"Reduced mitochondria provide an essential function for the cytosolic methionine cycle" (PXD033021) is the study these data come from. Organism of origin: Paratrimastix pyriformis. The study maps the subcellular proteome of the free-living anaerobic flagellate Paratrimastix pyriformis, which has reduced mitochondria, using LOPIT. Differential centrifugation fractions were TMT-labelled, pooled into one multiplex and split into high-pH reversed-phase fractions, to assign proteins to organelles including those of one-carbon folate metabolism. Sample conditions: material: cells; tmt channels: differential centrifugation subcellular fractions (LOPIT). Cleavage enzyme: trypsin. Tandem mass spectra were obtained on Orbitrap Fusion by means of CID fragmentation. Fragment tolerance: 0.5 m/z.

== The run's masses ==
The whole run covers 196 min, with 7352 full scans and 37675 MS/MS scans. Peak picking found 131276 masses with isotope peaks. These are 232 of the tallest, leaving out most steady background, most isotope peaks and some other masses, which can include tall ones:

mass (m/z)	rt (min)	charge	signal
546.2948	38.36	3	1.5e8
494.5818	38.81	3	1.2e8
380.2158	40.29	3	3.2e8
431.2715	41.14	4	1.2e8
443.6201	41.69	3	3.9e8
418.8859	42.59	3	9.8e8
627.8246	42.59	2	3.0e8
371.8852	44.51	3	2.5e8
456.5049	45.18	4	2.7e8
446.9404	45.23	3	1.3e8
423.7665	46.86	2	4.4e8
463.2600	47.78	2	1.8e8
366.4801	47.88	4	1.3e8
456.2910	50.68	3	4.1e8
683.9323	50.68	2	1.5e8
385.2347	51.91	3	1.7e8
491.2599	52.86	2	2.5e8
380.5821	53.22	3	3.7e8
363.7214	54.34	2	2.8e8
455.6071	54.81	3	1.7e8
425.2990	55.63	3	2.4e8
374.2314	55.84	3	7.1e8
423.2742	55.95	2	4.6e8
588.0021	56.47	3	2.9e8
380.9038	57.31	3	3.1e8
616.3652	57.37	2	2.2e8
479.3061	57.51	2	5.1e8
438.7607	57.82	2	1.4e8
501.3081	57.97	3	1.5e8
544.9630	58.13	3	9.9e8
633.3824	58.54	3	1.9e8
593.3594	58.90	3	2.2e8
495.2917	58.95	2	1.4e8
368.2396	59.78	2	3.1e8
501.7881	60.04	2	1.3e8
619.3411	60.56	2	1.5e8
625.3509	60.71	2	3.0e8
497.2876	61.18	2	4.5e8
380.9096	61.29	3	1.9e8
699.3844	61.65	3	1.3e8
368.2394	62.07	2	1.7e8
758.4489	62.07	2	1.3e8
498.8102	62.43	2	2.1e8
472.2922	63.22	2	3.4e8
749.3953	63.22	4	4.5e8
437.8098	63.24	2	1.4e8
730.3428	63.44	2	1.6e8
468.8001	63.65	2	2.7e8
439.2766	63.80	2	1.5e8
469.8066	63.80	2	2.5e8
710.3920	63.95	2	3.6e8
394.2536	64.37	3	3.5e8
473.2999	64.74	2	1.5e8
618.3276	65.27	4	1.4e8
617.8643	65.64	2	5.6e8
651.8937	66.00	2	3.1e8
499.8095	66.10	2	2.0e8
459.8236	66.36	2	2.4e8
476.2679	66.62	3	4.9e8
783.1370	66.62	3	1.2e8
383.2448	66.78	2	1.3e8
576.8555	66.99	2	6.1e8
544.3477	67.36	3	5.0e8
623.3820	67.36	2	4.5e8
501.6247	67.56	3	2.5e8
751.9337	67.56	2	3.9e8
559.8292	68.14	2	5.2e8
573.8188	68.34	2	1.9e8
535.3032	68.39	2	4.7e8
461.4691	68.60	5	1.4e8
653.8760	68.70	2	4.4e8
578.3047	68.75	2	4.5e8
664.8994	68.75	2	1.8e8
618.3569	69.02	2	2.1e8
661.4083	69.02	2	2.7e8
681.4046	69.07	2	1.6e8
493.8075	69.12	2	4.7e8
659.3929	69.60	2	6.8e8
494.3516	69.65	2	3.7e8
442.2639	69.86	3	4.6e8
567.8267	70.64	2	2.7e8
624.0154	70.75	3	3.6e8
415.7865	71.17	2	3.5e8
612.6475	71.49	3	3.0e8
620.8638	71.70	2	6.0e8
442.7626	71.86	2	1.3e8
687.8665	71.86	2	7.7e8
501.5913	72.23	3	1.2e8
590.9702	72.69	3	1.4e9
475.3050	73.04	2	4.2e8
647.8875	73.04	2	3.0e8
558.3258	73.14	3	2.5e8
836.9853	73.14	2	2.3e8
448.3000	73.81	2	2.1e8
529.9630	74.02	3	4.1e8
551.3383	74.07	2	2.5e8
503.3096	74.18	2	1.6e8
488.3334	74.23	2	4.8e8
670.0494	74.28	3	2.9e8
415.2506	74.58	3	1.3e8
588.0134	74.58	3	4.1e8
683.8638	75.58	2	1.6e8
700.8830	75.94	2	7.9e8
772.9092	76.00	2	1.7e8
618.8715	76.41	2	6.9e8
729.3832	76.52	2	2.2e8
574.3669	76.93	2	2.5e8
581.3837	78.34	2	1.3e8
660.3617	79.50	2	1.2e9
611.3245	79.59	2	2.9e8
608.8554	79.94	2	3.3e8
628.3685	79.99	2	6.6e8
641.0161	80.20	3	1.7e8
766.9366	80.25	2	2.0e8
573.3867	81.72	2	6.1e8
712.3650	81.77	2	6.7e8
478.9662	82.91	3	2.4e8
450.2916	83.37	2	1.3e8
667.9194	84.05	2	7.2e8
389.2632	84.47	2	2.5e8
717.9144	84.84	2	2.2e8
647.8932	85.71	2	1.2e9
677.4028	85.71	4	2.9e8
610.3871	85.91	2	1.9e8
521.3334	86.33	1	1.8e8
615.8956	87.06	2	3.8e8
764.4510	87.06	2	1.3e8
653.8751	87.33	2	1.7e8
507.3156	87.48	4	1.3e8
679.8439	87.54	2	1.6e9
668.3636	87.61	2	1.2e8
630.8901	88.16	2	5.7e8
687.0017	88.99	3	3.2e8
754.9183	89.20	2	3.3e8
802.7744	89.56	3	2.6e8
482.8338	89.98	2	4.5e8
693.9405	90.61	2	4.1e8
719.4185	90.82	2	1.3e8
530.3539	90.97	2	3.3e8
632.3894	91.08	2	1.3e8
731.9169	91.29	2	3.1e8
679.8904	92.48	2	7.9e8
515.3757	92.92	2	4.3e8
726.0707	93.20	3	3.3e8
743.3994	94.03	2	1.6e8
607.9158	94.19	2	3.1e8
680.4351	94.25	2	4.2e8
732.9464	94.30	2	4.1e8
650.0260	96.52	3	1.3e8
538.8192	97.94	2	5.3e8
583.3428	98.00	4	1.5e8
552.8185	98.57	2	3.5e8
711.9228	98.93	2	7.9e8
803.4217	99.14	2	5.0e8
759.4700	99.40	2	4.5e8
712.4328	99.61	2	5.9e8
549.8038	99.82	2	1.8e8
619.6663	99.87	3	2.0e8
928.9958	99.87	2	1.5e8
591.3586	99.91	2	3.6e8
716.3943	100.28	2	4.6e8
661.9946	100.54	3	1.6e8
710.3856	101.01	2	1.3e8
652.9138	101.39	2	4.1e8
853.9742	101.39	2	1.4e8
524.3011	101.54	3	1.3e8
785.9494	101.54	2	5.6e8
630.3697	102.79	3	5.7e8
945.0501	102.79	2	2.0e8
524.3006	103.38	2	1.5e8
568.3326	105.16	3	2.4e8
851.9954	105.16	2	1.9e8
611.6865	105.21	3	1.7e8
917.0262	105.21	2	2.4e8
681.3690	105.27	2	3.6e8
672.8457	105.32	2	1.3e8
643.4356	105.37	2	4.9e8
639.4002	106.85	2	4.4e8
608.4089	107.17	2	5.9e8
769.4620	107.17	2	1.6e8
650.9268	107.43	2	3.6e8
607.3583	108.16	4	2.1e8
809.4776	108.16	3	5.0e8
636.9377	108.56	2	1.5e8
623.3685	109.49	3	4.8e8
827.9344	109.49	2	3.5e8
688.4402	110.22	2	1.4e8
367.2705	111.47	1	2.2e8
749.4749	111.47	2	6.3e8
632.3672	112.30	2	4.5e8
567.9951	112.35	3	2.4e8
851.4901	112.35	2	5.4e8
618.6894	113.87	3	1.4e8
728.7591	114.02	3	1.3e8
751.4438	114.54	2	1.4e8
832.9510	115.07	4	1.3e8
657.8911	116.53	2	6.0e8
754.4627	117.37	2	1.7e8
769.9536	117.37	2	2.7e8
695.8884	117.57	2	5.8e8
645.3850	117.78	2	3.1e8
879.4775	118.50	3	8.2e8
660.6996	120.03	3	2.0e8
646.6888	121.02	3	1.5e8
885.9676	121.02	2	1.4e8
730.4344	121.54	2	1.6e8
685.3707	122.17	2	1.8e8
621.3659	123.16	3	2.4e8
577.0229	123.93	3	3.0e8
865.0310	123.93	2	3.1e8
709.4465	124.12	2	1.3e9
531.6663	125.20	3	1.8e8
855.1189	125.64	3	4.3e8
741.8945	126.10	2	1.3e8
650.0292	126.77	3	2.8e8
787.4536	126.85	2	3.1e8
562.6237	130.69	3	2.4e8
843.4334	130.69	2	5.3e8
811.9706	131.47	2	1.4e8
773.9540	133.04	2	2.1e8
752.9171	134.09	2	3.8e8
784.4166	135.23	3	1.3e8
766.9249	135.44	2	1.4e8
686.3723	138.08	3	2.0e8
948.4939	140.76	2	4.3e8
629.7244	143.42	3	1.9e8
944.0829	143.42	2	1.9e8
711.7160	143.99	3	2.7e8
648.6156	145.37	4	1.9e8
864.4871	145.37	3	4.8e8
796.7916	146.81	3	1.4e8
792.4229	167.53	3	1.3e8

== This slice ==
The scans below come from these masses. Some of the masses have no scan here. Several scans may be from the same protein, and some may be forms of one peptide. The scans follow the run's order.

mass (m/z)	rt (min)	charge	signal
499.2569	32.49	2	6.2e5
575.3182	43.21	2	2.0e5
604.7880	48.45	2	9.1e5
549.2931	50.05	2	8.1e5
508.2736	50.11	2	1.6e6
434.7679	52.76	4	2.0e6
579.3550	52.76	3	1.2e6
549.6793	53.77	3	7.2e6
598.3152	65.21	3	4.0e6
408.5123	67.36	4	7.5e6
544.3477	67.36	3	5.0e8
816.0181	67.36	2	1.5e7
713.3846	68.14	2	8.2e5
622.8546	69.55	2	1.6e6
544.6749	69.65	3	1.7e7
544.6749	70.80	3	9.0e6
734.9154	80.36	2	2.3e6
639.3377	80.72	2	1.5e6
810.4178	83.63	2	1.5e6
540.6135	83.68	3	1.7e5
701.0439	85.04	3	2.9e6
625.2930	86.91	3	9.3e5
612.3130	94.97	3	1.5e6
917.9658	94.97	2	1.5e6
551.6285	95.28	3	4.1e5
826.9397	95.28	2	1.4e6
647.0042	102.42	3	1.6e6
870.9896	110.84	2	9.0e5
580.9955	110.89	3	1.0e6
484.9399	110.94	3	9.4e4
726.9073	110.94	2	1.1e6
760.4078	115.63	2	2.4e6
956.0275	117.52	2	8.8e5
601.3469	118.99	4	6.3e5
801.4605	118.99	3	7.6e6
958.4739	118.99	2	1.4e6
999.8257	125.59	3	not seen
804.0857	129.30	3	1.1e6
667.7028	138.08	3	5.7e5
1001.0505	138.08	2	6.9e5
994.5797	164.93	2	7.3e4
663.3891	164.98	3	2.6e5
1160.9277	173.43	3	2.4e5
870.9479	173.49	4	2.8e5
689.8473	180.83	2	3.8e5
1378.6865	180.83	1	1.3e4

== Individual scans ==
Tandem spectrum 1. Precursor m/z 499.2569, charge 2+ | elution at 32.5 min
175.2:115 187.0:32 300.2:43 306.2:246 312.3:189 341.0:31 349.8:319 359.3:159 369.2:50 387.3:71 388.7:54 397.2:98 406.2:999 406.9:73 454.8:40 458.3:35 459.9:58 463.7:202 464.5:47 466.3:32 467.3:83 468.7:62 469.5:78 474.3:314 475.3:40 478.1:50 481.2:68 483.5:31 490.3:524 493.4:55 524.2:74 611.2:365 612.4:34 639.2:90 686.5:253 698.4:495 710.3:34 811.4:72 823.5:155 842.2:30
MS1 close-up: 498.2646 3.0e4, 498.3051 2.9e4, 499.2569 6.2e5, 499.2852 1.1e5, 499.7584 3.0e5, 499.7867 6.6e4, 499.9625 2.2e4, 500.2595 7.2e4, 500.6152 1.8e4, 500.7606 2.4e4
Best match: ADLSHDAIR - 0.99
Protein: Ribosomal protein L28 (PAPYR_7201, A0ABQ8UG46)
Fragment ions: 175.2 = y1 | 359.3 = y3 | 474.3 = y4 | 611.2 = y5 | 306.2 = y5++ | 698.4 = y6 | 349.8 = y6++ | 811.4 = y7 | 406.2 = y7++ | 463.7 = y8++ | 187.0 = b2 | 300.2 = b3 | 387.3 = b4 | 524.2 = b5 | 639.2 = b6 | 710.3 = b7 | 823.5 = b8 | 397.2 = y7-H2O++ | 369.2 = b4-H2O | 490.3 = prec-H2O++ | 475.3 = y4 isotope | 612.4 = y5 isotope

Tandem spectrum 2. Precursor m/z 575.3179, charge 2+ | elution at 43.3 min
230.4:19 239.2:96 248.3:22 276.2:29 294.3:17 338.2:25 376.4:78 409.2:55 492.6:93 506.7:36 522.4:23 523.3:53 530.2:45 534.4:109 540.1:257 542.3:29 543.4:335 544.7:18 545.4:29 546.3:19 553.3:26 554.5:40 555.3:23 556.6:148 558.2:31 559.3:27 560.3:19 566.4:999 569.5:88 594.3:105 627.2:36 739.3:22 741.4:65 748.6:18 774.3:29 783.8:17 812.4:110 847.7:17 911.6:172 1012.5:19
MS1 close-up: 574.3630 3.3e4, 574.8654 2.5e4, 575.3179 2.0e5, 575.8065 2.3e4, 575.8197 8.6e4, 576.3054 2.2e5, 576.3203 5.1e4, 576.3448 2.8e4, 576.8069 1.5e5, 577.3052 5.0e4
Best match: HTVAFAM(ox)K(tmt) - 0.99
Protein: Ribosomal protein L28 (PAPYR_7201, A0ABQ8UG46)
Fragment ions: 376.4 = y1 | 523.3 = y2 | 594.3 = y3 | 741.4 = y4 | 812.4 = y5 | 911.6 = y6 | 239.2 = b2 | 338.2 = b3 | 409.2 = b4 | 627.2 = b6 | 774.3 = b7 | 566.4 = prec-H2O++

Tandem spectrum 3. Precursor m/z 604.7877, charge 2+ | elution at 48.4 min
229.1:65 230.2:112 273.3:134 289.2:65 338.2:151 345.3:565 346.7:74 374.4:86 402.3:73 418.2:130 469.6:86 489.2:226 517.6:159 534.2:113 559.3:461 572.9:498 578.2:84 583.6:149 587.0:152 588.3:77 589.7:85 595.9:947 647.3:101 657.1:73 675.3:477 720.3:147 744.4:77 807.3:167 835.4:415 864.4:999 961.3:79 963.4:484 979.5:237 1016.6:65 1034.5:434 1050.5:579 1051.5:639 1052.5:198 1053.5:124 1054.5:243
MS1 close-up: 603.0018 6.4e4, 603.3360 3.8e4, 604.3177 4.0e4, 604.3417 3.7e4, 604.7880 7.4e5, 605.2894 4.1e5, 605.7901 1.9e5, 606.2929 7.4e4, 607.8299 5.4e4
Best match: (tmt)-DGSWC(cam)QAR - 0.99
Protein: Fibronectin type-III domain-containing protein (PAPYR_7668, A0ABQ8UGD9)
Fragment ions: 534.2 = y4 | 720.3 = y5 | 807.3 = y6 | 864.4 = y7 | 345.3 = b1 | 402.3 = b2 | 489.2 = b3 | 675.3 = b4 | 835.4 = b5 | 963.4 = b6 | 1034.5 = b7 | 229.1 = y2-NH3 | 1016.6 = b7-H2O | 374.4 = y3 or a2 | 595.9 = prec-H2O++

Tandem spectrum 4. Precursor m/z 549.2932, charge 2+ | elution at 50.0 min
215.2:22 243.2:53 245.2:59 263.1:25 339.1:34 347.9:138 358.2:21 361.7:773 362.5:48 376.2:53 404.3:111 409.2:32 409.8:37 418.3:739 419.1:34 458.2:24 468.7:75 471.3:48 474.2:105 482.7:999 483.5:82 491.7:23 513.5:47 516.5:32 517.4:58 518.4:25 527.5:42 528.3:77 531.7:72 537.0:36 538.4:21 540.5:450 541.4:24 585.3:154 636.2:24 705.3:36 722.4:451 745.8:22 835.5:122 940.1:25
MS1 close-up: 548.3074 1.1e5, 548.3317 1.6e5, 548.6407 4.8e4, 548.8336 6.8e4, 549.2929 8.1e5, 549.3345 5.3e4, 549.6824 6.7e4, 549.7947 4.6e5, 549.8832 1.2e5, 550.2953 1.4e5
Best match: (tmt)-QINHIED - 0.99
Protein: Uncharacterized protein (PAPYR_8307, A0ABQ8UB12)
Fragment ions: 263.1 = y2 | 376.2 = y3 | 358.2 = b1 | 471.3 = b2 | 585.3 = b3 | 722.4 = b4 | 835.5 = b5 | 418.3 = b5++ | 482.7 = b6++ | 245.2 = y2-H2O | 361.7 = b4++ or y6-H2O++ | 540.5 = prec-H2O++

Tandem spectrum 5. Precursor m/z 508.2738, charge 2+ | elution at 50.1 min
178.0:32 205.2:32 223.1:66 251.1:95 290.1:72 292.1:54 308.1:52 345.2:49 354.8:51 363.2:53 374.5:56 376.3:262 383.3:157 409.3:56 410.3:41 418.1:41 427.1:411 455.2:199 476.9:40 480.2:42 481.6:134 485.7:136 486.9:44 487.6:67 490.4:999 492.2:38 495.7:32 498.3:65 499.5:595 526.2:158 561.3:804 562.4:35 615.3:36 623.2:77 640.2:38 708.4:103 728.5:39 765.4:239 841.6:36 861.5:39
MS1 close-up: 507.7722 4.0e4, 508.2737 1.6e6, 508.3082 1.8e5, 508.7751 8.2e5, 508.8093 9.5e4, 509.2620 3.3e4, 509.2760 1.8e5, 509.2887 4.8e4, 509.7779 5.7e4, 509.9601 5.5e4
Best match: YSGFANK(tmt) - 0.99
Protein: Ribosomal protein L28 (PAPYR_7201, A0ABQ8UG46)
Fragment ions: 376.3 = y1 | 490.4 = y2 | 561.3 = y3 | 708.4 = y4 | 354.8 = y4++ | 765.4 = y5 | 383.3 = y5++ | 427.1 = y6++ | 251.1 = b2 | 308.1 = b3 | 455.2 = b4 | 526.2 = b5 | 640.2 = b6 | 290.1 = b3-H2O | 623.2 = b6-NH3 | 223.1 = a2 | 498.3 = a5 | 499.5 = prec-H2O++ | 562.4 = y3 isotope

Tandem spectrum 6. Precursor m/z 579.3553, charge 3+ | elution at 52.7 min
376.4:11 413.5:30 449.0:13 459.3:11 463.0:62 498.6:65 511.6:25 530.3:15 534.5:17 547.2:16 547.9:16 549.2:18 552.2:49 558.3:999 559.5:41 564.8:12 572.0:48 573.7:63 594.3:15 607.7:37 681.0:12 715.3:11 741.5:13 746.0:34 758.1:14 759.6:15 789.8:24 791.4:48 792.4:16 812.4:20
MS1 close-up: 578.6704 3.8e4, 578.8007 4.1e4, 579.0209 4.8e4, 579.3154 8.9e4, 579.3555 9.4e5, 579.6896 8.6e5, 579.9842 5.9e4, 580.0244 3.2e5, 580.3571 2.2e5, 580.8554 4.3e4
Best match: (tmt)-K(tmt)HTVAFAM(ox)K(tmt) - 0.99
Protein: Ribosomal protein L28 (PAPYR_7201, A0ABQ8UG46)
Fragment ions: 812.4 = y5 | 413.5 = b3++ | 463.0 = b4++ | 572.0 = b6++ | 607.7 = b7++

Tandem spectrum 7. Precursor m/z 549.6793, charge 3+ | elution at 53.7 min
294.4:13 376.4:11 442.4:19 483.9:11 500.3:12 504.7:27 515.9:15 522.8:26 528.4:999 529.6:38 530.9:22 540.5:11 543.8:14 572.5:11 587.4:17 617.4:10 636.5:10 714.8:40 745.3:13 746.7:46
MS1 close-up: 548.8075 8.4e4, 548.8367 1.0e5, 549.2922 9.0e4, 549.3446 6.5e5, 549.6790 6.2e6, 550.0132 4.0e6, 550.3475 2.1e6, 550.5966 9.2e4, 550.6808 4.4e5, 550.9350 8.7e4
Best match: (tmt)-K(tmt)PAQM(ox)LQK(tmt) - 0.90
Protein: Ribosomal protein L28 (PAPYR_7201, A0ABQ8UG46)
Fragment ions: 530.9 = y7++

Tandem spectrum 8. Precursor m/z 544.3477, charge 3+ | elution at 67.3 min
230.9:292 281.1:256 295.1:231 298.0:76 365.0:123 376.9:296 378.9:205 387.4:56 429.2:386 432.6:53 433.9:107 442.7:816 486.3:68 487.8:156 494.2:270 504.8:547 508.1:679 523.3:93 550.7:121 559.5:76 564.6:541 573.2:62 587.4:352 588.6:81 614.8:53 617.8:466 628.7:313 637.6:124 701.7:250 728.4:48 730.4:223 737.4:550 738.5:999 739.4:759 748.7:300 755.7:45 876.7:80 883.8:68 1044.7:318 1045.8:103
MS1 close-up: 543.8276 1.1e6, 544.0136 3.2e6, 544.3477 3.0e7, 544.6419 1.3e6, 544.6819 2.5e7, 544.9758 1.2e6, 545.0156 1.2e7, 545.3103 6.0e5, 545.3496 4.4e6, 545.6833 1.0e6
Best match: (tmt)-K(tmt)PAQMLQK(tmt) - 0.99
Protein: Ribosomal protein L28 (PAPYR_7201, A0ABQ8UG46)
Fragment ions: 504.8 = y2 | 617.8 = y3 | 748.7 = y4 | 876.7 = y5 | 1044.7 = y7 | 523.3 = y7++ | 587.4 = b1 | 755.7 = b3 | 883.8 = b4 | 442.7 = b4++ | 508.1 = b5++ | 564.6 = b6++ | 628.7 = b7++ | 559.5 = a1 | 588.6 = b1 isotope | 1045.8 = y7 isotope

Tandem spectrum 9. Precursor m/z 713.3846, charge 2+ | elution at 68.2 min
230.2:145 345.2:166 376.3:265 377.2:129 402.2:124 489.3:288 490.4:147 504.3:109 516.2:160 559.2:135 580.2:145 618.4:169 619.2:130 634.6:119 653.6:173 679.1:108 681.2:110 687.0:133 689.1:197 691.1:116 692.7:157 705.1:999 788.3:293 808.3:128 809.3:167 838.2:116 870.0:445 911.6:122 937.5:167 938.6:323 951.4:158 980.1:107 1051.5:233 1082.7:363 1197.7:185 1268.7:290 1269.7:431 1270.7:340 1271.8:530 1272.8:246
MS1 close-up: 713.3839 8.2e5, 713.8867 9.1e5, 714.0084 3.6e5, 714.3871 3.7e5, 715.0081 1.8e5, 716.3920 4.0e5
Best match: (tmt)-DGNYEEIK(tmt) - 0.99
Protein: Vam6/Vps39-like protein vacuolar protein sorting-associated protein 39 (PAPYR_5100, A0ABQ8ULC7)
Fragment ions: 376.3 = y1 | 489.3 = y2 | 618.4 = y3 | 345.2 = b1 | 402.2 = b2 | 516.2 = b3 | 808.3 = b5 | 937.5 = b6

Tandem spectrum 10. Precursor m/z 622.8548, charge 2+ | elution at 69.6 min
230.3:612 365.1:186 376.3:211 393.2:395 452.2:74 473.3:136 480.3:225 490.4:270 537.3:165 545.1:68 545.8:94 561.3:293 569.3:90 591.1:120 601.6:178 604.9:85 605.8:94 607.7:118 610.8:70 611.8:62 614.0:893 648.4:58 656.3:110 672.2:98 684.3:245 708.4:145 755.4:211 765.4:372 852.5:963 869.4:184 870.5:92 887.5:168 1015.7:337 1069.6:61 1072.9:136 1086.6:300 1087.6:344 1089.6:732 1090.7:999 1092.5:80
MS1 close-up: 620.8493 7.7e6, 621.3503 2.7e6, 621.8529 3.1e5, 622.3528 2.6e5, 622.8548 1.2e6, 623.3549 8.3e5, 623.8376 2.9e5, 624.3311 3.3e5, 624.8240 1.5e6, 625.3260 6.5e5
Compared with scan 5, the neutral mass is about 229.16 Da heavier. The peaks in common include that scan's y1, y2, y3, y4 and y5. Shifted by that mass: that scan's b2 to 480.3, b3 to 537.3, b4 to 684.3, b5 to 755.4, b6 to 869.4.
Best match: (tmt)-YSGFANK(tmt) - 0.99
Protein: Ribosomal protein L28 (PAPYR_7201, A0ABQ8UG46)
Fragment ions: 376.3 = y1 | 490.4 = y2 | 561.3 = y3 | 708.4 = y4 | 765.4 = y5 | 852.5 = y6 | 393.2 = b1 | 480.3 = b2 | 537.3 = b3 | 684.3 = b4 | 755.4 = b5 | 869.4 = b6 | 473.3 = y2-NH3 | 365.1 = a1 | 452.2 = a2 | 614.0 = prec-H2O++ | 870.5 = b6 isotope

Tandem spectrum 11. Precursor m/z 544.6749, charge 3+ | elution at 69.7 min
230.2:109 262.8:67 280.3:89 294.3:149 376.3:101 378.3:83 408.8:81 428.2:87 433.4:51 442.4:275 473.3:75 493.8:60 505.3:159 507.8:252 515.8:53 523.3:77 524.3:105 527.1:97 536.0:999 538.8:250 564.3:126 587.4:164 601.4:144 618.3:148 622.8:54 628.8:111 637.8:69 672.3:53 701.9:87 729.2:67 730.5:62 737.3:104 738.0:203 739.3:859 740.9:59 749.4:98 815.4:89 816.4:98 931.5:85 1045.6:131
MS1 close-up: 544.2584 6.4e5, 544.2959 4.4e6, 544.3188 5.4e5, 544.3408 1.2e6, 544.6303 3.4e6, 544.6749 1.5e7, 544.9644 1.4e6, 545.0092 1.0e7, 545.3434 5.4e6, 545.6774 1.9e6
Against scan 8, this peptide measures about 0.98 Da heavier. Shared peaks include scan 8's b1, b4++, b5++, b6++, b7++, y2 and y7++.
Best match: (tmt)-K(tmt)PAQMLQ(deam)K(tmt) - 0.99
Protein: Ribosomal protein L28 (PAPYR_7201, A0ABQ8UG46)
Fragment ions: 376.3 = y1 | 505.3 = y2 | 618.3 = y3 | 749.4 = y4 | 1045.6 = y7 | 523.3 = y7++ | 587.4 = b1 | 294.3 = b1++ | 378.3 = b3++ | 442.4 = b4++ | 507.8 = b5++ | 564.3 = b6++ | 628.8 = b7++ | 601.4 = y3-NH3 | 931.5 = y6-NH3 | 433.4 = b4-H2O++ | 538.8 = prec-H2O+++

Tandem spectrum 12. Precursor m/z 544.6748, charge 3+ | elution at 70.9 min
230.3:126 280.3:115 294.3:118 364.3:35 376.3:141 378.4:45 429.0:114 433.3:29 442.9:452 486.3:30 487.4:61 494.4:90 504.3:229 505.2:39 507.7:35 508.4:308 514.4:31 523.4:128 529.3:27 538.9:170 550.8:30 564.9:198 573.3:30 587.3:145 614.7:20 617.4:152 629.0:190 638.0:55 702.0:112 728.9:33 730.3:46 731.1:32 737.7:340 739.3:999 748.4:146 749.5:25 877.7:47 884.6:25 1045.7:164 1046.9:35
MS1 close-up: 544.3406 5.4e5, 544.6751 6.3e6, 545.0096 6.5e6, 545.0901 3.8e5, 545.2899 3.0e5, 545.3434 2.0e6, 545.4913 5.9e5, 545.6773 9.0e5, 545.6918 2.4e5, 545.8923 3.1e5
The same precursor as scan 11. A modification may sit on another residue here, which would move the fragments between the two sites. Shared peaks include scan 11's b1, b1++, b3++, b7++, y1, y7 and y7++.
Best match: (tmt)-K(tmt)PAQ(deam)MLQK(tmt) - 0.99
Protein: Ribosomal protein L28 (PAPYR_7201, A0ABQ8UG46)
Fragment ions: 376.3 = y1 | 504.3 = y2 | 617.4 = y3 | 748.4 = y4 | 1045.7 = y7 | 523.4 = y7++ | 587.3 = b1 | 294.3 = b1++ | 378.4 = b3++ | 884.6 = b4 | 442.9 = b4++ | 508.4 = b5++ | 564.9 = b6++ | 629.0 = b7++ | 486.3 = y2-H2O | 487.4 = y2-NH3 | 538.9 = prec-H2O+++ | 505.2 = y2 isotope | 749.5 = y4 isotope

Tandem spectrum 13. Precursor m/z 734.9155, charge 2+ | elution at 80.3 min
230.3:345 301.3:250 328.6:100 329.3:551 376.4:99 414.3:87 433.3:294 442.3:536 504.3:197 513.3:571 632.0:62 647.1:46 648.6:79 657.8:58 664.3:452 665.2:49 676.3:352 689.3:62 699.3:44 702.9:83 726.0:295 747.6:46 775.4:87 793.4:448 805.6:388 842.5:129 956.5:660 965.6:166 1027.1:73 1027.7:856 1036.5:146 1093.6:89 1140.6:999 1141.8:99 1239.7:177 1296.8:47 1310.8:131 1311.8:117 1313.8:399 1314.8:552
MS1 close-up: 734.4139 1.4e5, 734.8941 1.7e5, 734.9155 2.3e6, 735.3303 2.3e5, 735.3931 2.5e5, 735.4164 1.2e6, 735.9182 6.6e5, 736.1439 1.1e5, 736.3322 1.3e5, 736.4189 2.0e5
Best match: (tmt)-VIAYEC(cam)AGK(tmt) - 0.99
Protein: Ribosomal protein L28 (PAPYR_7201, A0ABQ8UG46)
Fragment ions: 376.4 = y1 | 433.3 = y2 | 504.3 = y3 | 664.3 = y4 | 793.4 = y5 | 956.5 = y6 | 1027.7 = y7 | 1140.6 = y8 | 329.3 = b1 | 442.3 = b2 | 513.3 = b3 | 676.3 = b4 | 805.6 = b5 | 965.6 = b6 | 1036.5 = b7 | 1093.6 = b8 | 775.4 = y5-H2O | 301.3 = a1 | 414.3 = a2 | 648.6 = a4 | 726.0 = prec-H2O++ | 665.2 = y4 isotope | 1141.8 = y8 isotope

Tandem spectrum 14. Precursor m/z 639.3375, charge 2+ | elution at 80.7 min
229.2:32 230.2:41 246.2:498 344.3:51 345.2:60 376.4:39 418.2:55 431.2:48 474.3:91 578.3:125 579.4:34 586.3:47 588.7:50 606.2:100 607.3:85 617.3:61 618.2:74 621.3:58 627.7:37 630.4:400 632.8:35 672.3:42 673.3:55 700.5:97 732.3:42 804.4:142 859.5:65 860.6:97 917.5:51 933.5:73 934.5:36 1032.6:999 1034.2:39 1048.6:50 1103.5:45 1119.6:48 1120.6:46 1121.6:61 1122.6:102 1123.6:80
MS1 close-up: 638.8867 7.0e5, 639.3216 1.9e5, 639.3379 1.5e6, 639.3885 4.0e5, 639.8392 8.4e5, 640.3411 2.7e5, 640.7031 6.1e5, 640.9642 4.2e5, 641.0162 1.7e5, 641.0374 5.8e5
Best match: (tmt)-NSFPELDAR - 0.95
Protein: CYTH domain-containing protein (PAPYR_7448, A0ABQ8UD12)
Fragment ions: 246.2 = y2 | 474.3 = y4 | 700.5 = y6 | 344.3 = b1 | 431.2 = b2 | 578.3 = b3 | 804.4 = b5 | 1032.6 = b7 | 1103.5 = b8 | 586.3 = y5-NH3 | 630.4 = prec-H2O++ | 579.4 = b3 isotope

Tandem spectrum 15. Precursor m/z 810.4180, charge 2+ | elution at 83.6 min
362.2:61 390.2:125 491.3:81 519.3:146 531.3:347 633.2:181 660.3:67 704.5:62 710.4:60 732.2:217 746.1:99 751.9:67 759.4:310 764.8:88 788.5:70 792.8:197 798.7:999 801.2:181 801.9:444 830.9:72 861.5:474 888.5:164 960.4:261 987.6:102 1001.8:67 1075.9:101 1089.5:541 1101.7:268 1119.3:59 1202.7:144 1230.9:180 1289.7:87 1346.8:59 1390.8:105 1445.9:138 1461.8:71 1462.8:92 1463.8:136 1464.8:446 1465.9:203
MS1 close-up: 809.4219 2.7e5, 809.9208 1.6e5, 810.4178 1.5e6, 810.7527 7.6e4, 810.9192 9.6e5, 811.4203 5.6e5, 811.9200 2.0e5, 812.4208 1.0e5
Best match: (tmt)-C(cam)ENVEVEISGVR - 0.99
Protein: Translation initiation factor eIF2B subunit epsilon (PAPYR_7385, A0ABQ8UH58)
Fragment ions: 531.3 = y5 | 660.3 = y6 | 759.4 = y7 | 888.5 = y8 | 987.6 = y9 | 1101.7 = y10 | 1230.9 = y11 | 390.2 = b1 | 519.3 = b2 | 633.2 = b3 | 732.2 = b4 | 861.5 = b5 | 960.4 = b6 | 1089.5 = b7 | 1202.7 = b8 | 1289.7 = b9 | 1346.8 = b10 | 1445.9 = b11 | 362.2 = a1 | 491.3 = a2 | 704.5 = a4 | 801.2 = prec-H2O++

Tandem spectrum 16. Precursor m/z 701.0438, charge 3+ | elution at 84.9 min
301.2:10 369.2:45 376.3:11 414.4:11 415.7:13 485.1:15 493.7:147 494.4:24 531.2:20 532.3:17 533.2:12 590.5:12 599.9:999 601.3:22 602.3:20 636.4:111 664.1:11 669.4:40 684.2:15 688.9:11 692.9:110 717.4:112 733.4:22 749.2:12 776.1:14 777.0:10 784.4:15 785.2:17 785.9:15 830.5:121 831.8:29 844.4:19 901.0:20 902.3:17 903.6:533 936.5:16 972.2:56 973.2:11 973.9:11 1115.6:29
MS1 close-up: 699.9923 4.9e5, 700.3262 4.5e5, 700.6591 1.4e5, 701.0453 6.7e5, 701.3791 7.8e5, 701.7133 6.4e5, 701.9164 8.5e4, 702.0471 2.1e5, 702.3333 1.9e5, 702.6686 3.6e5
Best match: (tmt)-ALGMDADPDRPPPYK(tmt) - 0.99
Protein: Ras-related protein Rab-1A (PAPYR_11699, A0ABQ8U363)
Fragment ions: 636.4 = y3 | 830.5 = y5 | 493.7 = y6++ | 599.9 = y8++ | 692.9 = y10++ | 601.3 = y14+++ | 717.4 = b5 | 903.6 = b7 | 1115.6 = b9

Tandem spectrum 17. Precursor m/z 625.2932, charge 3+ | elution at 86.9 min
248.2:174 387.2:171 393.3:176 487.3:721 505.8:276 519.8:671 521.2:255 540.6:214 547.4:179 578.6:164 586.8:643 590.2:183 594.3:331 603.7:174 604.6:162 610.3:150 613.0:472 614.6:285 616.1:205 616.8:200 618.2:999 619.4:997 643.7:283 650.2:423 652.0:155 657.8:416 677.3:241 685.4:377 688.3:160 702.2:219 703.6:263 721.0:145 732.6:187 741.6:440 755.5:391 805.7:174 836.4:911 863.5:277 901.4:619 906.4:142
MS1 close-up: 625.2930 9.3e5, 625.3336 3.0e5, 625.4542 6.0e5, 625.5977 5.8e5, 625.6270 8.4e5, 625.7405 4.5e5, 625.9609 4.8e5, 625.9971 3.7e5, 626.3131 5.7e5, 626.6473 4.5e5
Best match: (tmt)-YPGAPADHWEC(cam)WR - 0.99
Protein: Fibronectin type-III domain-containing protein (PAPYR_7668, A0ABQ8UGD9)
Fragment ions: 521.2 = y3 | 650.2 = y4 | 836.4 = y5 | 487.3 = y6++ | 387.2 = y8+++ | 741.6 = y12++ | 393.3 = b1 | 618.2 = b4 | 901.4 = b7 | 519.8 = b8++ | 613.0 = b9++ | 677.3 = b10++

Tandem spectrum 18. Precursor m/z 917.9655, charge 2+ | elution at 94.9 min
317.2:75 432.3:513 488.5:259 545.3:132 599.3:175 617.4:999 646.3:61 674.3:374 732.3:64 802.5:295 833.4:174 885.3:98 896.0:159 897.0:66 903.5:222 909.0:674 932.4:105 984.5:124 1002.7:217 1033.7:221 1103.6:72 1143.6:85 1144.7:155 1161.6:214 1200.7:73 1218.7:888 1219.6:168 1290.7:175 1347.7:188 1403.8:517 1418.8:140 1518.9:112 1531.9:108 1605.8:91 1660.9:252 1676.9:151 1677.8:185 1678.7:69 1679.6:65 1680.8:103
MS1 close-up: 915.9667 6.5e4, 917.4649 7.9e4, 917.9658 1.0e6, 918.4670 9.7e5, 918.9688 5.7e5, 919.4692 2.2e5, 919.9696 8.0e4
Best match: (tmt)-SDLEQTVTDEAIER - 0.99
Protein: Ras-related protein Rab-1A (PAPYR_11699, A0ABQ8U363)
Fragment ions: 488.5 = y4 | 617.4 = y5 | 732.3 = y6 | 833.4 = y7 | 932.4 = y8 | 1033.7 = y9 | 1161.6 = y10 | 1290.7 = y11 | 1403.8 = y12 | 1518.9 = y13 | 317.2 = b1 | 432.3 = b2 | 545.3 = b3 | 674.3 = b4 | 802.5 = b5 | 903.5 = b6 | 1002.7 = b7 | 1103.6 = b8 | 1218.7 = b9 | 1347.7 = b10 | 1418.8 = b11 | 1531.9 = b12 | 1660.9 = b13 | 599.3 = y5-H2O | 1143.6 = y10-H2O | 1144.7 = y10-NH3 | 984.5 = b7-H2O | 1200.7 = b9-H2O | 909.0 = prec-H2O++ | 1219.6 = b9 isotope

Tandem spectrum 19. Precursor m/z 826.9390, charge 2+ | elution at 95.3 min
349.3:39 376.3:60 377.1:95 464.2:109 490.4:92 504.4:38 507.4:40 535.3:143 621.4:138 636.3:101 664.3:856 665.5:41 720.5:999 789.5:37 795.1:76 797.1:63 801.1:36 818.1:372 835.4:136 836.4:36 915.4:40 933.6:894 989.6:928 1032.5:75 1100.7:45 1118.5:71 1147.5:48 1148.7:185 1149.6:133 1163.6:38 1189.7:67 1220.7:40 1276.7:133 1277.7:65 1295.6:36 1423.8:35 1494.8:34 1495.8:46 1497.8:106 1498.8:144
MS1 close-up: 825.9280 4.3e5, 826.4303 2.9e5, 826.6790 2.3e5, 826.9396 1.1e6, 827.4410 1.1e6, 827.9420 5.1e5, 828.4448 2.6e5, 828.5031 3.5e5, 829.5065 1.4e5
Best match: (tmt)-FSAEPGN(deam)VMNK(tmt) - 0.99
Protein: Ribosomal protein L28 (PAPYR_7201, A0ABQ8UG46)
Fragment ions: 376.3 = y1 | 490.4 = y2 | 621.4 = y3 | 720.5 = y4 | 835.4 = y5 | 989.6 = y7 | 1118.5 = y8 | 1189.7 = y9 | 1276.7 = y10 | 377.1 = b1 | 464.2 = b2 | 535.3 = b3 | 664.3 = b4 | 933.6 = b7 | 1032.5 = b8 | 1163.6 = b9 | 915.4 = b7-H2O | 349.3 = a1 | 507.4 = a3 | 636.3 = a4 | 818.1 = prec-H2O++ | 665.5 = b4 isotope | 836.4 = y5 isotope

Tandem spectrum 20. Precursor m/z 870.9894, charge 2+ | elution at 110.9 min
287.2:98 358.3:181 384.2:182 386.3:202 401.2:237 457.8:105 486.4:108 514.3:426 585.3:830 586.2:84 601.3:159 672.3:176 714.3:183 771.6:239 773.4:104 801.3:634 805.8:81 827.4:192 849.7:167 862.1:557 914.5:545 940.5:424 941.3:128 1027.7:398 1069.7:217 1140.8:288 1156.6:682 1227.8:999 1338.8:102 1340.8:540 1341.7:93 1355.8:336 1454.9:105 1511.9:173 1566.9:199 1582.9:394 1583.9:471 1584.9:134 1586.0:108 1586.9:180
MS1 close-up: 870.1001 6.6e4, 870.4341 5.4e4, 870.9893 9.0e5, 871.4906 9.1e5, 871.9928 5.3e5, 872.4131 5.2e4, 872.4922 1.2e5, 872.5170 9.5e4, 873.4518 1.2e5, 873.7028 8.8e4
Best match: (tmt)-GVQSAELLEALPER - 0.99
Protein: DUF214 family protein (PAPYR_256, A0ABQ8UV89)
Fragment ions: 401.2 = y3 | 585.3 = y5 | 714.3 = y6 | 827.4 = y7 | 940.5 = y8 | 1069.7 = y9 | 1140.8 = y10 | 1227.8 = y11 | 1355.8 = y12 | 1454.9 = y13 | 287.2 = b1 | 386.3 = b2 | 601.3 = b4 | 672.3 = b5 | 801.3 = b6 | 914.5 = b7 | 1027.7 = b8 | 1156.6 = b9 | 1340.8 = b11 | 1566.9 = b13 | 384.2 = y3-NH3 | 1338.8 = y12-NH3 | 358.3 = a2 | 486.4 = a3 | 773.4 = a6 | 514.3 = y4 or b3 | 862.1 = prec-H2O++ | 586.2 = y5 isotope | 941.3 = y8 isotope | 1341.7 = b11 isotope

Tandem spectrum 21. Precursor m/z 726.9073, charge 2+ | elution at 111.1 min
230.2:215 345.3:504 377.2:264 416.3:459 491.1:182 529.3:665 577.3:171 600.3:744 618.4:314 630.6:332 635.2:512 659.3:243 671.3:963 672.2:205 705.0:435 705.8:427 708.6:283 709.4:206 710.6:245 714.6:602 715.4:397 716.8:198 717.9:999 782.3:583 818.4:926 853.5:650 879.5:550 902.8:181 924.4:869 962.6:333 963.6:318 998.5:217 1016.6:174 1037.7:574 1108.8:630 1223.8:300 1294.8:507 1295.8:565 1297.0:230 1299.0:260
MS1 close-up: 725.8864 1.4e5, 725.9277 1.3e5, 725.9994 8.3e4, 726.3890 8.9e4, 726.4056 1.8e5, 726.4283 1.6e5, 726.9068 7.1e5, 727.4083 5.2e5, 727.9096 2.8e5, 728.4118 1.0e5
Best match: (tmt)-DALAAFPTYVR - 0.99
Protein: DUF214 family protein (PAPYR_256, A0ABQ8UV89)
Fragment ions: 635.2 = y5 | 782.3 = y6 | 853.5 = y7 | 924.4 = y8 | 1037.7 = y9 | 1108.8 = y10 | 345.3 = b1 | 416.3 = b2 | 529.3 = b3 | 600.3 = b4 | 671.3 = b5 | 818.4 = b6 | 1016.6 = b8 | 998.5 = b8-H2O | 717.9 = prec-H2O++ | 672.2 = b5 isotope

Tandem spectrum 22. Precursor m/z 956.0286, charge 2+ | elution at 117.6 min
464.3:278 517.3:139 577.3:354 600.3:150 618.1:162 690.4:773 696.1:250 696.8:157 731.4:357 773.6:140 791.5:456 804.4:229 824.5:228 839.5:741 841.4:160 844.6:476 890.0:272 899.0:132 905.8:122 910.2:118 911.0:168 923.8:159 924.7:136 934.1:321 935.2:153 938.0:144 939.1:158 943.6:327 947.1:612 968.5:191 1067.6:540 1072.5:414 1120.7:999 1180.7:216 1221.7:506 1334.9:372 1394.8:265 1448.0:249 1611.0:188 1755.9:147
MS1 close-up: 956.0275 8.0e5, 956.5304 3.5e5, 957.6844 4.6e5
Best match: (tmt)-AYLLTPVTYEEQVR - 0.90
Protein: Vam6/Vps39-like protein vacuolar protein sorting-associated protein 39 (PAPYR_5100, A0ABQ8ULC7)
Fragment ions: 1120.7 = y9 | 1221.7 = y10 | 1334.9 = y11 | 1448.0 = y12 | 1611.0 = y13 | 464.3 = b2 | 577.3 = b3 | 690.4 = b4 | 791.5 = b5 | 773.6 = b5-H2O | 947.1 = prec-H2O++

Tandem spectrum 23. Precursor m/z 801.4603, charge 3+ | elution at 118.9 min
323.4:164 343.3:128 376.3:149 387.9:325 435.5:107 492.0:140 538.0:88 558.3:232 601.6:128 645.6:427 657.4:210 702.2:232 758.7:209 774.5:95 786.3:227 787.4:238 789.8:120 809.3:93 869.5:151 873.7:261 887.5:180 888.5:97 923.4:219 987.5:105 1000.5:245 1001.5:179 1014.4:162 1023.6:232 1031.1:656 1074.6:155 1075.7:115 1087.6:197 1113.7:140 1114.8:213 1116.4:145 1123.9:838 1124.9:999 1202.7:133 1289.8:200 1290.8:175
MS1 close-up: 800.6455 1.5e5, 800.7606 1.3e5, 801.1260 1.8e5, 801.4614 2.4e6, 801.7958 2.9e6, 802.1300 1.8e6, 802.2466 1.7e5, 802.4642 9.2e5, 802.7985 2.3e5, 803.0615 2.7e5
Best match: (tmt)-LSQVETLISGAGGADEIRK(tmt) - 0.99
Protein: Uncharacterized protein (PAPYR_3173, A0ABQ8US47)
Fragment ions: 376.3 = y1 | 323.4 = y3++ | 774.5 = y4 | 387.9 = y4++ | 1074.6 = y8 | 538.0 = y8++ | 1202.7 = y10 | 1289.8 = y11 | 702.2 = y12++ | 758.7 = y13++ | 809.3 = y14++ | 873.7 = y15++ | 923.4 = y16++ | 987.5 = y17++ | 343.3 = b1 | 558.3 = b3 | 657.4 = b4 | 786.3 = b5 | 887.5 = b6 | 1000.5 = b7 | 1113.7 = b8 | 1014.4 = b18++ | 869.5 = b6-H2O | 645.6 = y11++ or y3 | 888.5 = b6 isotope | 1001.5 = b7 isotope | 1075.7 = y8 isotope | 1290.8 = y11 isotope

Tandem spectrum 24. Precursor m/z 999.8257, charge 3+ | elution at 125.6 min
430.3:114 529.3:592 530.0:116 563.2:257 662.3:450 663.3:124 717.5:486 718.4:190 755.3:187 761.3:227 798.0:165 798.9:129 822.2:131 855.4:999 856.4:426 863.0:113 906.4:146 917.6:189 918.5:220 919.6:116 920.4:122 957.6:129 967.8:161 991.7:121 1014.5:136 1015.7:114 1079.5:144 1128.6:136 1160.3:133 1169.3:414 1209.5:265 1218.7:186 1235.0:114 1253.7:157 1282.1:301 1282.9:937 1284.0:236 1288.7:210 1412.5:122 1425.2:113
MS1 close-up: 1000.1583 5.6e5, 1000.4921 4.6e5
Best match: (tmt)-TVVPEYTSM(ox)VDELC(cam)NGPVVVC(cam)EVR - 0.99
Protein: Nucleoside diphosphate kinase 7 (PAPYR_830, A0ABQ8UVA2)
Fragment ions: 563.2 = y4 | 662.3 = y5 | 761.3 = y6 | 957.6 = y8 | 1014.5 = y9 | 1128.6 = y10 | 1235.0 = y21++ | 430.3 = b2 | 529.3 = b3 | 755.3 = b5 | 918.5 = b6 | 855.4 = b13++ | 1412.5 = b23++ | 663.3 = y5 isotope | 919.6 = b6 isotope

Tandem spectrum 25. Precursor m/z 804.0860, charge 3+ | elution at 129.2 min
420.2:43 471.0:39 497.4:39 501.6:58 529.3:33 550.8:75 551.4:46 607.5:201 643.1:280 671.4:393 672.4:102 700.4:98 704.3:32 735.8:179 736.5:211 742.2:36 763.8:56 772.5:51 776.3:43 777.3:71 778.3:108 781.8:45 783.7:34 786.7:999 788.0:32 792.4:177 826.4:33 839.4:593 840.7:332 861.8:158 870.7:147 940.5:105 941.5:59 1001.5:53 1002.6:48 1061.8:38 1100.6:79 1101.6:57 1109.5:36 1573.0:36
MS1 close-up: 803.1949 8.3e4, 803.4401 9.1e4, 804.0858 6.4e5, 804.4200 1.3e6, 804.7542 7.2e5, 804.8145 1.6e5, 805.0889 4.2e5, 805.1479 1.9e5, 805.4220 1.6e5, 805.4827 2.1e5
Best match: (tmt)-LWC(cam)SPGAVLADATPAPGQVDR - 0.90
Protein: Fibronectin type-III domain-containing protein (PAPYR_7668, A0ABQ8UGD9)
Fragment ions: 671.4 = y6 | 839.4 = y8 | 420.2 = y8++ | 940.5 = y9 | 529.3 = b2 | 776.3 = b4 | 1001.5 = b7 | 1100.6 = b8 | 550.8 = b8++ | 607.5 = b9++ | 643.1 = b10++ | 700.4 = b11++ | 735.8 = b12++ | 786.7 = b13++ | 870.7 = b15++ | 497.4 = y10-H2O++ | 861.8 = y18++ or b15-H2O++ | 672.4 = y6 isotope | 1101.6 = b8 isotope

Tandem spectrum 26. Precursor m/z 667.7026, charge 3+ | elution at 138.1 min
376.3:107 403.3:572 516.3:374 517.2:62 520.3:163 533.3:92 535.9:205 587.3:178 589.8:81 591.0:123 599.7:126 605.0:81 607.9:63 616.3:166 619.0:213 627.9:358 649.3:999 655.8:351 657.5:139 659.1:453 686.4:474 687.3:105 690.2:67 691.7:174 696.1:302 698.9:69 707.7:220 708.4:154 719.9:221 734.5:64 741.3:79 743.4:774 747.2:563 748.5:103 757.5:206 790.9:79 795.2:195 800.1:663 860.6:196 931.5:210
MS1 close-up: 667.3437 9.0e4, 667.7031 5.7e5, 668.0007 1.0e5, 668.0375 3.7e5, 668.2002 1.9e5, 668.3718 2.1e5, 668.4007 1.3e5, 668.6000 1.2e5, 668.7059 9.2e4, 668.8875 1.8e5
Best match: (tmt)-AALMMPSPSTVVAIPMR - 0.90
Protein: Uncharacterized protein (PAPYR_10557, A0ABQ8UBB2)
Fragment ions: 403.3 = y3 | 516.3 = y4 | 587.3 = y5 | 686.4 = y6 | 535.9 = y10++ | 627.9 = y12++ | 616.3 = b4 | 931.5 = b7 | 707.7 = b12++ | 743.4 = b13++ | 800.1 = b14++ | 619.0 = y12-H2O++ | 649.3 = b11-H2O++ | 698.9 = b12-H2O++ | 734.5 = b13-H2O++ | 790.9 = b14-H2O++ | 517.2 = y4 isotope | 687.3 = y6 isotope

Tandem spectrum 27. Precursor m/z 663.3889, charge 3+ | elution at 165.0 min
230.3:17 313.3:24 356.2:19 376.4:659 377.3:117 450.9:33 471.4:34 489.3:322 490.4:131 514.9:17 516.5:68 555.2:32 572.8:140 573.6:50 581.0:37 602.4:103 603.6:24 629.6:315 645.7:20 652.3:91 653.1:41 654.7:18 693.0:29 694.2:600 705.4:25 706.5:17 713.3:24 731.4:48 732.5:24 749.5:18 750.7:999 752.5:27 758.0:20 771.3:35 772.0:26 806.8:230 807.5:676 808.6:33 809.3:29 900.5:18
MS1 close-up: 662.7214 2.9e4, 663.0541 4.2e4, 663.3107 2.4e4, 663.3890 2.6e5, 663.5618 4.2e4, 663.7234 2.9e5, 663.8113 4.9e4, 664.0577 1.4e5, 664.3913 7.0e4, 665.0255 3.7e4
Best match: (tmt)-EAAAQAEMLLELLK(tmt) - 0.99
Protein: Vam6/Vps39-like protein vacuolar protein sorting-associated protein 39 (PAPYR_5100, A0ABQ8ULC7)
Fragment ions: 376.4 = y1 | 489.3 = y2 | 602.4 = y3 | 731.4 = y4 | 771.3 = b6 | 900.5 = b7 | 450.9 = b7++ | 516.5 = b8++ | 572.8 = b9++ | 629.6 = b10++ | 694.2 = b11++ | 750.7 = b12++ | 471.4 = y2-H2O | 806.8 = b13++ or y13-H2O++ | 377.3 = y1 isotope | 490.4 = y2 isotope | 603.6 = y3 isotope | 732.5 = y4 isotope

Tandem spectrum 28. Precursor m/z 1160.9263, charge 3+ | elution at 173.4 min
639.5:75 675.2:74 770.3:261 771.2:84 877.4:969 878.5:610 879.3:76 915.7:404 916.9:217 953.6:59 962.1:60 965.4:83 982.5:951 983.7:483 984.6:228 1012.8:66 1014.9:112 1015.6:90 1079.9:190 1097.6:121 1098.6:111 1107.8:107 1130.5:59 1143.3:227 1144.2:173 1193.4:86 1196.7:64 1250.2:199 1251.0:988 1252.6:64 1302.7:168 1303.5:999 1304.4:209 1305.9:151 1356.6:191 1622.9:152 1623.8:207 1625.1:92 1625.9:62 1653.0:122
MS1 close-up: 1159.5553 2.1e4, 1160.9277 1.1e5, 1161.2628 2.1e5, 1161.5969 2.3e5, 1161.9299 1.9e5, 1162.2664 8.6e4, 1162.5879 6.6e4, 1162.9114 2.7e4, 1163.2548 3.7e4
Best match: (tmt)-FNLASDPFRPLLNDVVEQVDPDMLYTSR - 0.90
Protein: DUF214 family protein (PAPYR_256, A0ABQ8UV89)
Fragment ions: 770.3 = y6 | 982.5 = y8 | 1097.6 = y9 | 1196.7 = y10 | 1302.7 = y22++ | 675.2 = b4 | 877.4 = b6 | 915.7 = b14++ | 1014.9 = b16++ | 1143.3 = b18++ | 1250.2 = b20++ | 965.4 = y8-NH3 or b15++ | 1356.6 = b10-H2O or b22++ | 771.2 = y6 isotope | 878.5 = b6 isotope | 983.7 = y8 isotope

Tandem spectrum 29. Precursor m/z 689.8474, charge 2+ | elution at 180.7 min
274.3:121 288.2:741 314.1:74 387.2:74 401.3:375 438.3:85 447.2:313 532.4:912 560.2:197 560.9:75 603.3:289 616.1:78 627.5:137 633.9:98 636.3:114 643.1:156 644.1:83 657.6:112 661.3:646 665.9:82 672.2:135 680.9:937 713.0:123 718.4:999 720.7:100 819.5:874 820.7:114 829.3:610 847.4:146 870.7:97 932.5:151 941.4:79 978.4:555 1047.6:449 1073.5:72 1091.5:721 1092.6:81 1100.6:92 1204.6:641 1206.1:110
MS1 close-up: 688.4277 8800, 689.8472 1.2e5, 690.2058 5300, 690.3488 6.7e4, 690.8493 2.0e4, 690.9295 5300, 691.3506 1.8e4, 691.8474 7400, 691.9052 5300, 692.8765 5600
Best match: (ac)-MSADLTWMILR - 0.99
Protein: Ribosomal protein L28 (PAPYR_7201, A0ABQ8UG46)
Fragment ions: 288.2 = y2 | 401.3 = y3 | 532.4 = y4 | 718.4 = y5 | 819.5 = y6 | 932.5 = y7 | 1047.6 = y8 | 603.3 = y10++ | 447.2 = b4 | 661.3 = b6 | 847.4 = b7 | 978.4 = b8 | 1091.5 = b9 | 1204.6 = b10 | 1100.6 = y9-H2O | 314.1 = b3-H2O | 829.3 = b7-H2O | 1073.5 = b9-H2O | 560.2 = b5 or y9++ | 680.9 = prec-H2O++ | 1092.6 = b9 isotope

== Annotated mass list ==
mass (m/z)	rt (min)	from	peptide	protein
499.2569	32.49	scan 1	ADLSHDAIR	Ribosomal protein L28 (A0ABQ8UG46)
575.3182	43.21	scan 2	HTVAFAM(ox)K(tmt)	Ribosomal protein L28 (A0ABQ8UG46)
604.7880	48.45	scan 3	(tmt)-DGSWC(cam)QAR	Fibronectin type-III domain-containing protein (A0ABQ8UGD9)
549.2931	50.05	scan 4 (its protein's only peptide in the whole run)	(tmt)-QINHIED	Uncharacterized protein (A0ABQ8UB12) (rests on one peptide)
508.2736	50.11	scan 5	YSGFANK(tmt)	Ribosomal protein L28 (A0ABQ8UG46)
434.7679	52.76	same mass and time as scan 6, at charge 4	(tmt)-K(tmt)HTVAFAM(ox)K(tmt)	Ribosomal protein L28 (A0ABQ8UG46)
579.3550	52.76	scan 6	(tmt)-K(tmt)HTVAFAM(ox)K(tmt)	Ribosomal protein L28 (A0ABQ8UG46)
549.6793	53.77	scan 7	(tmt)-K(tmt)PAQM(ox)LQK(tmt)	Ribosomal protein L28 (A0ABQ8UG46)
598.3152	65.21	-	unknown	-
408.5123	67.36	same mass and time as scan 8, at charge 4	(tmt)-K(tmt)PAQMLQK(tmt)	Ribosomal protein L28 (A0ABQ8UG46)
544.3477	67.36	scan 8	(tmt)-K(tmt)PAQMLQK(tmt)	Ribosomal protein L28 (A0ABQ8UG46)
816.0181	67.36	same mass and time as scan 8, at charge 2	(tmt)-K(tmt)PAQMLQK(tmt)	Ribosomal protein L28 (A0ABQ8UG46)
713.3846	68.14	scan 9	(tmt)-DGNYEEIK(tmt)	Vam6/Vps39-like protein vacuolar protein sorting-associated protein 39 (A0ABQ8ULC7)
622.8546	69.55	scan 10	(tmt)-YSGFANK(tmt)	Ribosomal protein L28 (A0ABQ8UG46)
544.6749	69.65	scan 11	(tmt)-K(tmt)PAQMLQ(deam)K(tmt)	Ribosomal protein L28 (A0ABQ8UG46)
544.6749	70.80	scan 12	(tmt)-K(tmt)PAQ(deam)MLQK(tmt)	Ribosomal protein L28 (A0ABQ8UG46)
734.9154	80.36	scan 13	(tmt)-VIAYEC(cam)AGK(tmt)	Ribosomal protein L28 (A0ABQ8UG46)
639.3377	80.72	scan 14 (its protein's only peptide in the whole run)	(tmt)-NSFPELDAR	CYTH domain-containing protein (A0ABQ8UD12) (rests on one peptide)
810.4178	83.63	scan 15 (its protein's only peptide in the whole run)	(tmt)-C(cam)ENVEVEISGVR	Translation initiation factor eIF2B subunit epsilon (A0ABQ8UH58) (rests on one peptide)
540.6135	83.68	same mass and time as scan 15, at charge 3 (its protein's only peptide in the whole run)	(tmt)-C(cam)ENVEVEISGVR	Translation initiation factor eIF2B subunit epsilon (A0ABQ8UH58) (rests on one peptide)
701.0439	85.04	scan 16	(tmt)-ALGMDADPDRPPPYK(tmt)	Ras-related protein Rab-1A (A0ABQ8U363)
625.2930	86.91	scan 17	(tmt)-YPGAPADHWEC(cam)WR	Fibronectin type-III domain-containing protein (A0ABQ8UGD9)
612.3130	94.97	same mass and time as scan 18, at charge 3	(tmt)-SDLEQTVTDEAIER	Ras-related protein Rab-1A (A0ABQ8U363)
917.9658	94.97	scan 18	(tmt)-SDLEQTVTDEAIER	Ras-related protein Rab-1A (A0ABQ8U363)
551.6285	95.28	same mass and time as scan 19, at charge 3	(tmt)-FSAEPGN(deam)VMNK(tmt)	Ribosomal protein L28 (A0ABQ8UG46)
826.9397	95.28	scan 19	(tmt)-FSAEPGN(deam)VMNK(tmt)	Ribosomal protein L28 (A0ABQ8UG46)
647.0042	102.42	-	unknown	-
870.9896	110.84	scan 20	(tmt)-GVQSAELLEALPER	DUF214 family protein (A0ABQ8UV89)
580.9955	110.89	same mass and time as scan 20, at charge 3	(tmt)-GVQSAELLEALPER	DUF214 family protein (A0ABQ8UV89)
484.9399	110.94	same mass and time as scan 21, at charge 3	(tmt)-DALAAFPTYVR	DUF214 family protein (A0ABQ8UV89)
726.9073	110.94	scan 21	(tmt)-DALAAFPTYVR	DUF214 family protein (A0ABQ8UV89)
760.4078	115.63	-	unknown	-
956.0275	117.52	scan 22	(tmt)-AYLLTPVTYEEQVR	Vam6/Vps39-like protein vacuolar protein sorting-associated protein 39 (A0ABQ8ULC7)
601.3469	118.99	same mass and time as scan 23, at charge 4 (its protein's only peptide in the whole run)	(tmt)-LSQVETLISGAGGADEIRK(tmt)	Uncharacterized protein (A0ABQ8US47) (rests on one peptide)
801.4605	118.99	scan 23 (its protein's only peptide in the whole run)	(tmt)-LSQVETLISGAGGADEIRK(tmt)	Uncharacterized protein (A0ABQ8US47) (rests on one peptide)
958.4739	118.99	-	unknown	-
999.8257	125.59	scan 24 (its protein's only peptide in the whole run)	(tmt)-TVVPEYTSM(ox)VDELC(cam)NGPVVVC(cam)EVR	Nucleoside diphosphate kinase 7 (A0ABQ8UVA2) (rests on one peptide)
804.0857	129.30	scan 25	(tmt)-LWC(cam)SPGAVLADATPAPGQVDR	Fibronectin type-III domain-containing protein (A0ABQ8UGD9)
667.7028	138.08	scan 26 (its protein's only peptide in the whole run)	(tmt)-AALMMPSPSTVVAIPMR	Uncharacterized protein (A0ABQ8UBB2) (rests on one peptide)
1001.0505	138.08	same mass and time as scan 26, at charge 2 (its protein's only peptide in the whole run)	(tmt)-AALMMPSPSTVVAIPMR	Uncharacterized protein (A0ABQ8UBB2) (rests on one peptide)
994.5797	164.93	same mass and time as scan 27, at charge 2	(tmt)-EAAAQAEMLLELLK(tmt)	Vam6/Vps39-like protein vacuolar protein sorting-associated protein 39 (A0ABQ8ULC7)
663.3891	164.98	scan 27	(tmt)-EAAAQAEMLLELLK(tmt)	Vam6/Vps39-like protein vacuolar protein sorting-associated protein 39 (A0ABQ8ULC7)
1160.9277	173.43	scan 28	(tmt)-FNLASDPFRPLLNDVVEQVDPDMLYTSR	DUF214 family protein (A0ABQ8UV89)
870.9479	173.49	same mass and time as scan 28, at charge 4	(tmt)-FNLASDPFRPLLNDVVEQVDPDMLYTSR	DUF214 family protein (A0ABQ8UV89)
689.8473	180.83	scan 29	(ac)-MSADLTWMILR	Ribosomal protein L28 (A0ABQ8UG46)
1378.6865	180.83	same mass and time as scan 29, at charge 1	(ac)-MSADLTWMILR	Ribosomal protein L28 (A0ABQ8UG46)

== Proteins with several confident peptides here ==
- Scans 1, 2, 5, 6, 7, 8, 10, 11, 12, 13, 19 and 29: 8 peptides of Ribosomal protein L28 (PAPYR_7201, A0ABQ8UG46). These scans cover residues 1-11, 25-35, 40-46, 58-66, 74-81, 93-101 and 105-113 of its 130 residues.
- Scans 3, 17 and 25: 3 peptides of Fibronectin type-III domain-containing protein (PAPYR_7668, A0ABQ8UGD9). These scans cover residues 101-121, 256-268 and 1013-1020 of its 1288 residues.
- Scans 9, 22 and 27: 3 peptides of Vam6/Vps39-like protein vacuolar protein sorting-associated protein 39 (PAPYR_5100, A0ABQ8ULC7). These scans cover residues 207-214, 394-407 and 1066-1079 of its 1445 residues.
- Scans 16 and 18: 2 peptides of Ras-related protein Rab-1A (PAPYR_11699, A0ABQ8U363). These scans cover residues 164-178 and 185-198 of its 239 residues.
- Scans 20, 21 and 28: 3 peptides of DUF214 family protein (PAPYR_256, A0ABQ8UV89). These scans cover residues 243-270, 807-820 and 991-1001 of its 1242 residues.